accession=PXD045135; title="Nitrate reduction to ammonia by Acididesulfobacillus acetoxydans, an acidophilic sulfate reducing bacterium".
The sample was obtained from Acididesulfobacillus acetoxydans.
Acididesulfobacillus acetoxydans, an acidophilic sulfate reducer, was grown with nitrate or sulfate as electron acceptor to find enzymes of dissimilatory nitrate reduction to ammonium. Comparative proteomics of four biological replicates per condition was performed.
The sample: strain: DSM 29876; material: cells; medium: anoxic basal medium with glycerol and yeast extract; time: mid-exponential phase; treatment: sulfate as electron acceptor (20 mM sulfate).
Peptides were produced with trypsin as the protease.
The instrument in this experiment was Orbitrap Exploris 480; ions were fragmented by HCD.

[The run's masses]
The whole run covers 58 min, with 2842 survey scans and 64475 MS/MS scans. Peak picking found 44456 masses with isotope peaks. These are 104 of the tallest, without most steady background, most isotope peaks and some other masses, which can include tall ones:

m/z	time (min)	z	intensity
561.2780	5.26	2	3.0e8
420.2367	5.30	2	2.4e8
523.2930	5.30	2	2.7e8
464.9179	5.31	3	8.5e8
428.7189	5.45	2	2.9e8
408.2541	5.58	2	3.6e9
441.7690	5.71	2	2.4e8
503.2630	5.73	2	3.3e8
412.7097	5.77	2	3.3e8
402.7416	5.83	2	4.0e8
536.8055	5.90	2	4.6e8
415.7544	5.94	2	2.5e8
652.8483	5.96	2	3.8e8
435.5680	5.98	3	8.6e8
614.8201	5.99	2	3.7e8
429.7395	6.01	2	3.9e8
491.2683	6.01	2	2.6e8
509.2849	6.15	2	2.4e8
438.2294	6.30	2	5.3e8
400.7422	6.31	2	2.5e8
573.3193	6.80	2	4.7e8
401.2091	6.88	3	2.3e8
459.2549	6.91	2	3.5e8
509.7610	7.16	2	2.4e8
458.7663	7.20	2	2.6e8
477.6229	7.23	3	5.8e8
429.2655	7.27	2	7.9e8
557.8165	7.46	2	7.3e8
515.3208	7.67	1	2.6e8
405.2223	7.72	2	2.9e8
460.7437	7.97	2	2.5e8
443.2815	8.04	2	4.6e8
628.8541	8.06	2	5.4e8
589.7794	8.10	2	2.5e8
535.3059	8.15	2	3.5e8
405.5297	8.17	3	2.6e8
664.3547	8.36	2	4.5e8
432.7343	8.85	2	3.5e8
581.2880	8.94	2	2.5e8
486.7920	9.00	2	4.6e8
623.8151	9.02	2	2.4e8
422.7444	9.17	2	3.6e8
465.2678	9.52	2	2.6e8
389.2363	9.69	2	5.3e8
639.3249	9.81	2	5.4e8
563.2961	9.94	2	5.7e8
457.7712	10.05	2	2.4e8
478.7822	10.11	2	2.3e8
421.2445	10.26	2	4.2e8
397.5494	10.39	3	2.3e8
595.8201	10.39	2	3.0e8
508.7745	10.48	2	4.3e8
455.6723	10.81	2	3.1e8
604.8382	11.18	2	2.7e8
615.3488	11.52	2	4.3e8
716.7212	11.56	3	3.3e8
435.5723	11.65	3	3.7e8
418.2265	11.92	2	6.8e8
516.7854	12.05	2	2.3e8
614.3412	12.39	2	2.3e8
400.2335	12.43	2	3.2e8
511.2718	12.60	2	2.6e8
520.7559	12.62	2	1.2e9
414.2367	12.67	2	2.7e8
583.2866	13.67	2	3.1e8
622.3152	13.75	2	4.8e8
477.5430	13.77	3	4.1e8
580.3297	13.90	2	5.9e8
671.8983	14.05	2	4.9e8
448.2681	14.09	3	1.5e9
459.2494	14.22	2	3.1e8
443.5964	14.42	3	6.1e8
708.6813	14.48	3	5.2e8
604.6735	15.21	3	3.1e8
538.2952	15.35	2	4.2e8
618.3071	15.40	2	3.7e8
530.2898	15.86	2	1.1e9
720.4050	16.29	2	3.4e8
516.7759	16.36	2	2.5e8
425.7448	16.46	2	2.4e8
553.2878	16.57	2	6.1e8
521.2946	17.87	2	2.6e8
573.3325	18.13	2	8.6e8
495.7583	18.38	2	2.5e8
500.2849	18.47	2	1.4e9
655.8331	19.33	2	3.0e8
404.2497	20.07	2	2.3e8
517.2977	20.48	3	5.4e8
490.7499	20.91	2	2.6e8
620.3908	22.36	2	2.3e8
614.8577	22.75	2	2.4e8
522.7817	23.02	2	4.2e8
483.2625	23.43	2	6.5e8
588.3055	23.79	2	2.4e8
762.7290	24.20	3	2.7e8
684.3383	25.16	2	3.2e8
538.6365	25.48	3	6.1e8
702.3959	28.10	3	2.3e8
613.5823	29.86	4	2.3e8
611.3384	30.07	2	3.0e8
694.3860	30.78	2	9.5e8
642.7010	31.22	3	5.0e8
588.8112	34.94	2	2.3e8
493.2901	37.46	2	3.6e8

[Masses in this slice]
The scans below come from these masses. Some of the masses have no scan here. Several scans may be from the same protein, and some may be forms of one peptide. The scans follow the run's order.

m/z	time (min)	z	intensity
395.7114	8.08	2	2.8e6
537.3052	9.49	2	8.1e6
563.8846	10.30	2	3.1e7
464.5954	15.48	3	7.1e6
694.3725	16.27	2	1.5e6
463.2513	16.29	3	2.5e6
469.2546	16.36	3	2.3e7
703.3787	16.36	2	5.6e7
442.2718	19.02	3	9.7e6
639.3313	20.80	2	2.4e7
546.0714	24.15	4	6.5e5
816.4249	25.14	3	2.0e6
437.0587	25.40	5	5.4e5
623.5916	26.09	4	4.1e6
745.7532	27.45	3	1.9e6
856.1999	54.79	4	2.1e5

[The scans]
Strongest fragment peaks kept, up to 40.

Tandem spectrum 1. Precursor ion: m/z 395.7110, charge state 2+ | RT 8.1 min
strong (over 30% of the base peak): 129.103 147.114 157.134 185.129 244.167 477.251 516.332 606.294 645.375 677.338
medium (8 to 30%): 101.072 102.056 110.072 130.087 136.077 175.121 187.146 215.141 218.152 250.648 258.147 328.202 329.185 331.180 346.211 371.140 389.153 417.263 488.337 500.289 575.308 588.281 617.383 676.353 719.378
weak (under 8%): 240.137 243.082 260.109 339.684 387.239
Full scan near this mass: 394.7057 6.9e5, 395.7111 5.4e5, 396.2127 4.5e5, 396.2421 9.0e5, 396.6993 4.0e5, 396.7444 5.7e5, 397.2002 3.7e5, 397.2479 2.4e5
Ranked matches:
* ALEMQAK (very strong)
Matched peaks:
147.114 y1
218.152 y2
346.211 y3
477.251 y4
606.294 y5
719.378 y6
185.129 b2
129.103 y1-H2O
130.087 y1-NH3
328.202 y3-H2O
329.185 y3-NH3
588.281 y5-H2O
157.134 a2
260.109 int(MQ)
371.140 int(EMQ-H2O)
389.153 int(EMQ)
101.072 Imm-Q
102.056 Imm-E

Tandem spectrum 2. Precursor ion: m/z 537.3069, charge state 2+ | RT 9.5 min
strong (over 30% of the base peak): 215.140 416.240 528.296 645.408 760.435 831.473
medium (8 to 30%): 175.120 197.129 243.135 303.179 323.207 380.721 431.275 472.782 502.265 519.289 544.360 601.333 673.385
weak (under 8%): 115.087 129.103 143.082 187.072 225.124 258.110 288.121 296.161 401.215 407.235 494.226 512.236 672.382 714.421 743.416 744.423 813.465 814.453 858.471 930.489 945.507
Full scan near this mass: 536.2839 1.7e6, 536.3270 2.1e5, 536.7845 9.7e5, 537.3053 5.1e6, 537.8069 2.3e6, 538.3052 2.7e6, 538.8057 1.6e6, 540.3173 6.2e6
Ranked matches:
* EIADTLKQR (very strong)
Matched peaks:
175.120 y1
303.179 y2
431.275 y3
544.360 y4
645.408 y5
323.207 y5²⁺
760.435 y6
380.721 y6²⁺
831.473 y7
416.240 y7²⁺
472.782 y8²⁺
243.135 b2
743.416 y6-NH3
813.465 y7-H2O
814.453 y7-NH3
407.235 y7-H2O²⁺
225.124 b2-H2O
296.161 b3-H2O
512.236 b5-H2O
215.140 a2
528.296 precursor-H2O²⁺
187.072 int(AD)
288.121 int(ADT)

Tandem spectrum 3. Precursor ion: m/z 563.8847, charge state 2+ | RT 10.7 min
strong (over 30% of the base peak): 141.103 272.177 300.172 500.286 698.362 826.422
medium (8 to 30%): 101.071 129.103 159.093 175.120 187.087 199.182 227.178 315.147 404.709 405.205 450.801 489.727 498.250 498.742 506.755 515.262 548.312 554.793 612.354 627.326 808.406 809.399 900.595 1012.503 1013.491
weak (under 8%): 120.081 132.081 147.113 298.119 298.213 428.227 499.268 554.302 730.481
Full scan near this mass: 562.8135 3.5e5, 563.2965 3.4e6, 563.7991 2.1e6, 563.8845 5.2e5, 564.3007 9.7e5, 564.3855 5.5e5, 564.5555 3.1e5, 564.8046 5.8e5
Ranked matches:
* LLAVKDKIVK (strong)
Matched peaks:
147.113 y1
730.481 y6
900.595 y8
450.801 y8²⁺
227.178 b2
298.213 b3
129.103 y1-H2O
199.182 a2
Probable co-eluting peptide: IWQAESHVR, 2+, precursor 563.30. Ions: y1 175.120, b2 300.172, b4 499.268, y5 627.326, y6 698.362, y7 826.422, y8 1012.503

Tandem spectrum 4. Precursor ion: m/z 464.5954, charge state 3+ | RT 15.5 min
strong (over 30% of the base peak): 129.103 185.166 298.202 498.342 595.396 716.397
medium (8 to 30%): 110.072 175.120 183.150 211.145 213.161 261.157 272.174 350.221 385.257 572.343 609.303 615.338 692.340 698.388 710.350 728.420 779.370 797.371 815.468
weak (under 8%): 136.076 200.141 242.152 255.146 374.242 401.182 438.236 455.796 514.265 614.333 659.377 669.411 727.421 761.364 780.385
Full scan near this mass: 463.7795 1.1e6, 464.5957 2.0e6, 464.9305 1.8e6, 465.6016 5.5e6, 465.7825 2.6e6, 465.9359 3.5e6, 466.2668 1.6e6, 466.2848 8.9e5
Ranked matches:
* LVHSGDTSPLLPR (very strong)
Matched peaks:
175.120 y1
272.174 y2
385.257 y3
498.342 y4
595.396 y5
298.202 y5²⁺
213.161 b2
350.221 b3
609.303 b6
710.350 b7
255.146 y2-NH3
692.340 b7-H2O
779.370 b8-H2O
185.166 a2
183.150 int(PL-CO)
211.145 int(PL)
110.072 Imm-H

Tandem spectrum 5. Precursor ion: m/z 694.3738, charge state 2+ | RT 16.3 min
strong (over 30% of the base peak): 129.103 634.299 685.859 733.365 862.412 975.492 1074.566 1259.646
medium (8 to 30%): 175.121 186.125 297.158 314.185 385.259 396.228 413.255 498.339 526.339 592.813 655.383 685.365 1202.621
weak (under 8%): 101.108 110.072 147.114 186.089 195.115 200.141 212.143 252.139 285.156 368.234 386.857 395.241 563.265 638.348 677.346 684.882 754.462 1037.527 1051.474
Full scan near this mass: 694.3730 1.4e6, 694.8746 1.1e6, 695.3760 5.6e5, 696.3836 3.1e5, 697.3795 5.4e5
Ranked matches:
* KGQVLEVAD(-18.01)GYAR (strong)
Matched peaks:
175.121 y1
563.265 y5
634.299 y6
733.365 y7
862.412 y8
975.492 y9
1074.566 y10
1202.621 y11
1259.646 y12
186.125 b2
314.185 b3
413.255 b4
526.339 b5
655.383 b6
592.813 y11-H2O²⁺
297.158 b3-NH3
395.241 b4-H2O
396.228 b4-NH3
101.108 a1
385.259 a4
685.365 precursor-H2O²⁺
685.859 precursor-NH3²⁺
186.089 int(GQ)
285.156 int(GQV)

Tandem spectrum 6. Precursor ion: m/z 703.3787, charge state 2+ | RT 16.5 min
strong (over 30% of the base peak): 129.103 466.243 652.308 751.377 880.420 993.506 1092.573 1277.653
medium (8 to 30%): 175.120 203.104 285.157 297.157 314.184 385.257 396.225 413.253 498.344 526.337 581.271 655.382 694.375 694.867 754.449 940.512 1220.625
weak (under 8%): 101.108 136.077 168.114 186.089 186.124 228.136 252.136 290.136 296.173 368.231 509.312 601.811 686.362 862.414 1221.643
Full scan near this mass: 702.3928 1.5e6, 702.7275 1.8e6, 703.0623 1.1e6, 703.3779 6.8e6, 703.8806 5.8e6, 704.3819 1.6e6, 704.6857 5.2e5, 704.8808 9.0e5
Relative to scan 5, this peptide measures about 18.01 Da heavier. The peaks in common include that scan's b2, b3, b4, b5, b6 and y1. Moved by the same mass: scan 5's y5 to 581.271, y6 to 652.308, y7 to 751.377, y8 to 880.420, y9 to 993.506.
Ranked matches:
* KGQVLEVADGYAR (very strong)
Matched peaks:
175.120 y1
466.243 y4
581.271 y5
652.308 y6
751.377 y7
880.420 y8
993.506 y9
1092.573 y10
1220.625 y11
1277.653 y12
186.124 b2
314.184 b3
413.253 b4
526.337 b5
655.382 b6
754.449 b7
940.512 b9
862.414 y8-H2O
601.811 y11-H2O²⁺
168.114 b2-H2O
296.173 b3-H2O
297.157 b3-NH3
396.225 b4-NH3
509.312 b5-NH3
101.108 a1
385.257 a4
498.344 a5
694.375 precursor-H2O²⁺
694.867 precursor-NH3²⁺
186.089 int(GQ)
228.136 int(QV)
285.157 int(GQV)
136.077 Imm-Y

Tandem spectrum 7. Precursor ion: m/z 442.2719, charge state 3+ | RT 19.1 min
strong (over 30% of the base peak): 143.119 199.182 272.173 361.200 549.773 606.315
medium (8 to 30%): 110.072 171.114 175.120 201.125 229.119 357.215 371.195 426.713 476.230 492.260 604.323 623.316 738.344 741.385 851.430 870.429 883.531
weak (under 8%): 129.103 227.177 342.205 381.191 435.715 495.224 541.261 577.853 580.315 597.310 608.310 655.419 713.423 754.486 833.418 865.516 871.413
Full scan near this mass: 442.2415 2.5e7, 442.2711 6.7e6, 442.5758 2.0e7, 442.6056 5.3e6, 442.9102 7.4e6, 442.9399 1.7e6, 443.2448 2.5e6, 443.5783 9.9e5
Ranked matches:
* GLEVLLKGKDPR (strong)
Matched peaks:
175.120 y1
272.173 y2
577.853 y10²⁺
171.114 b2
143.119 a2

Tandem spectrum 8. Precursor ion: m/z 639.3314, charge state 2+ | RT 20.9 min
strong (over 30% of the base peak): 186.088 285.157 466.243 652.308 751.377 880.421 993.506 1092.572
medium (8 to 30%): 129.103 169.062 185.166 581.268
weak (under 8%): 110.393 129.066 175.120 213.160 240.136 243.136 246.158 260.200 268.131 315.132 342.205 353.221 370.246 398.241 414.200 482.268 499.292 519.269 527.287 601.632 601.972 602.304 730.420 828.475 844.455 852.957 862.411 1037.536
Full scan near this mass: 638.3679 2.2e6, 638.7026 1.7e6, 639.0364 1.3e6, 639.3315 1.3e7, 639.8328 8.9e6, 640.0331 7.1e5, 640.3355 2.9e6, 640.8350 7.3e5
Relative to scan 6, the neutral mass is about 128.09 Da lighter. The peaks in common include scan 6's y1, y4, y5, y6, y7, y8, y9 and y10. Moved by the same mass: scan 6's b3 to 186.088 (b2 here), b4 to 285.157 (b3 here), b5 to 398.241 (b4 here), b6 to 527.287 (b5 here).
Ranked matches:
* GQVLEVADGYAR (very strong)
Matched peaks:
175.120 y1
246.158 y2
466.243 y4
581.268 y5
652.308 y6
751.377 y7
880.421 y8
993.506 y9
1092.572 y10
186.088 b2
285.157 b3
398.241 b4
527.287 b5
862.411 y8-H2O
602.304 y11-NH3²⁺
169.062 b2-NH3
268.131 b3-NH3
370.246 a4
499.292 a5
185.166 int(VL-CO)
213.160 int(VL)
243.136 int(LE)
342.205 int(VLE)

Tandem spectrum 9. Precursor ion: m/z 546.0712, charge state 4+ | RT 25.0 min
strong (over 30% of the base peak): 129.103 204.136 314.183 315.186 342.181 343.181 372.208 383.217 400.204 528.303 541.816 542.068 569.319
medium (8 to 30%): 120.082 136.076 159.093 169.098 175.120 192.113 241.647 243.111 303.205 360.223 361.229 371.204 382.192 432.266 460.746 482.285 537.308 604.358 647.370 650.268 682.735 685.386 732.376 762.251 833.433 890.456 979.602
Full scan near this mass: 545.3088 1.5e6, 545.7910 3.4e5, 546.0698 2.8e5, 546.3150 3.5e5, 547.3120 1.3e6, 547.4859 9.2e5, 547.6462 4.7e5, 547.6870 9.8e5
Ranked matches:
* KLELREPIKALGTYSVHAR (very strong)
Matched peaks:
175.120 y1
383.217 y3
192.113 y3²⁺
482.285 y4
241.647 y4²⁺
569.319 y5
732.376 y6
833.433 y7
890.456 y8
604.358 y16³⁺
647.370 y17³⁺
979.602 b8
541.816 precursor-NH3⁴⁺
136.076 Imm-Y
542.068 precursor-NH3⁴⁺ M+1

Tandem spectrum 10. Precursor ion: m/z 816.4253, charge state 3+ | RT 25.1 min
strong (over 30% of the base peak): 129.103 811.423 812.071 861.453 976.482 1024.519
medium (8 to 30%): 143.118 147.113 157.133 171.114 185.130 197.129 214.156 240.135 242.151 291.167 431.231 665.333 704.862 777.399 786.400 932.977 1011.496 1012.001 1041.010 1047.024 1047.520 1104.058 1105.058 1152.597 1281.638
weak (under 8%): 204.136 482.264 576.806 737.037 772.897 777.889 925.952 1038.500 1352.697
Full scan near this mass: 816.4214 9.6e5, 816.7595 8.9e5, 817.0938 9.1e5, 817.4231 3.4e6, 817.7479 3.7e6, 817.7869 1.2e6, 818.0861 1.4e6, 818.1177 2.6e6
Ranked matches:
* GLALAATESNMQDLVNKKASEEK (weak)
Matched peaks:
147.113 y1
1011.496 y18²⁺
1047.024 y19²⁺
171.114 b2
242.151 b3
129.103 y1-H2O
1038.500 y19-NH3²⁺
143.118 a2
214.156 a3
1047.520 y19²⁺ M+1
Probable co-eluting peptide: QLKESPWASAAEKYPVGSMVSGK, 3+, precursor 817.42. Ions: y2 204.136, y3 291.167, y7 665.333, y9 861.453, y10 1024.519, y13 1352.697

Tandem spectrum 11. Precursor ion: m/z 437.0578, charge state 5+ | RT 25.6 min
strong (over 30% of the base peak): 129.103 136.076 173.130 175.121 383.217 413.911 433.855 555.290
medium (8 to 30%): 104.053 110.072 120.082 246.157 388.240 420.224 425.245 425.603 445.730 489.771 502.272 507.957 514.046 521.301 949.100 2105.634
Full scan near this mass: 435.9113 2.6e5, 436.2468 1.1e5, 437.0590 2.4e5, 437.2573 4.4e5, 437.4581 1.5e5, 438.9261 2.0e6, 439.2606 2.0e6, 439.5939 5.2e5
Ranked matches:
* KLELREPIKALGTYSVHAR (strong)
Matched peaks:
175.121 y1
246.157 y2
383.217 y3
445.730 y8²⁺
502.272 y9²⁺
425.245 b7-NH3²⁺
110.072 Imm-H
136.076 Imm-Y

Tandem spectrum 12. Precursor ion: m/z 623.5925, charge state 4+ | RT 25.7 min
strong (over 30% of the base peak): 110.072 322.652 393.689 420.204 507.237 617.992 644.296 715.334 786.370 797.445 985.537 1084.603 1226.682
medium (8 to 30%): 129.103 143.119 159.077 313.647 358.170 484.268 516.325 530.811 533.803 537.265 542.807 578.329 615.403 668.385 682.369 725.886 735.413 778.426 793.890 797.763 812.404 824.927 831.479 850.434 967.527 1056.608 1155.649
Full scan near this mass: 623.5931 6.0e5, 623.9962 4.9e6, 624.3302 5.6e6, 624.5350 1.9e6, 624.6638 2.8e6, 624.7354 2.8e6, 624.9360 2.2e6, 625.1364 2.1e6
Ranked matches:
* TGEAGRLFGSVTNKEIADTLKQR (weak)
Matched peaks:
831.479 y7
735.413 y20³⁺
778.426 y21³⁺
797.445 y22³⁺
159.077 b2
Probable co-eluting peptide: GLLERIDTSVAAHSGMGR, 3+, precursor 623.99. Ions: y4 420.204, y5 507.237, y6 644.296, y7 715.334, y8 786.370, b9 985.537, b10 1084.603, b11 1155.649, b12 1226.682

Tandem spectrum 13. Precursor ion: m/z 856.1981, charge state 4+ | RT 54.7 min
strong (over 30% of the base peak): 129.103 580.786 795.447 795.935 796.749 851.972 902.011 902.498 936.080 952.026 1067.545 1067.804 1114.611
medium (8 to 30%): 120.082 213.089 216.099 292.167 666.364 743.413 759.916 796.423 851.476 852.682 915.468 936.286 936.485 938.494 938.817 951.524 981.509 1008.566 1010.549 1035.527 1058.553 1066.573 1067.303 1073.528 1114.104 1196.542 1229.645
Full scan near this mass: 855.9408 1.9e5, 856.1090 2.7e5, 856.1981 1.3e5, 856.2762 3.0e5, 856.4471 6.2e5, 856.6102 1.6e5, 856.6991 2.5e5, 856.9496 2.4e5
Ranked matches:
* YKPDEFSVNDPDLVTLAVSHYIKALEMQAK (weak)
Matched peaks:
666.364 y11²⁺
851.476 y15²⁺
902.011 y16²⁺
951.524 y17²⁺
1114.104 y20²⁺
292.167 b2
129.103 y1-H2O
120.082 Imm-F
851.972 y15²⁺ M+1
952.026 y17²⁺ M+1
1114.611 y20²⁺ M+1

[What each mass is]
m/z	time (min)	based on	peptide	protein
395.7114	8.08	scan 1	ALEMQAK	Ferredoxin hydrogenase (A0A8S0WWC6)
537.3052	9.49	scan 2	EIADTLKQR	rplI
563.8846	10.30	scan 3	LLAVKDKIVK	Ferredoxin hydrogenase (A0A8S0WWC6)
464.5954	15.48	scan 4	LVHSGDTSPLLPR	Ferredoxin hydrogenase (A0A8S0WWC6)
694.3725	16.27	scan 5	KGQVLEVAD(-18.01)GYAR	rplI
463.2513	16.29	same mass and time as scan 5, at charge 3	KGQVLEVAD(-18.01)GYAR	rplI
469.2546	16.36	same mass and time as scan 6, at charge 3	KGQVLEVADGYAR	rplI
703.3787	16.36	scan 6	KGQVLEVADGYAR	rplI
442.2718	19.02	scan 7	GLEVLLKGKDPR	Ferredoxin hydrogenase (A0A8S0WWC6)
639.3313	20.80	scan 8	GQVLEVADGYAR	rplI
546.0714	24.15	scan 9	KLELREPIKALGTYSVHAR	rplI
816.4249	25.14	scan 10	GLALAATESNMQDLVNKKASEEK (uncertain)	rplI, if the peptide is right
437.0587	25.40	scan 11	KLELREPIKALGTYSVHAR	rplI
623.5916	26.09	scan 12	TGEAGRLFGSVTNKEIADTLKQR (uncertain)	rplI, if the peptide is right
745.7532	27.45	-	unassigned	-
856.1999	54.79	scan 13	YKPDEFSVNDPDLVTLAVSHYIKALEMQAK (uncertain)	Ferredoxin hydrogenase (A0A8S0WWC6), if the peptide is right

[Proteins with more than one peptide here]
- Scans 1, 3, 4 and 7: 4 peptides of Ferredoxin hydrogenase (DEACI_0833, A0A8S0WWC6). These scans cover residues 40-51, 132-154 and 178-184 of its 519 residues. Scan 13 may belong here too.
- Scans 2, 5, 6, 8, 9 and 11: 4 peptides of Large ribosomal subunit protein bL9 (rplI, A0A8S0Y1P9). These scans cover residues 15-27, 97-105 and 114-132 of its 148 residues. Scans 10 and 12 may belong here too.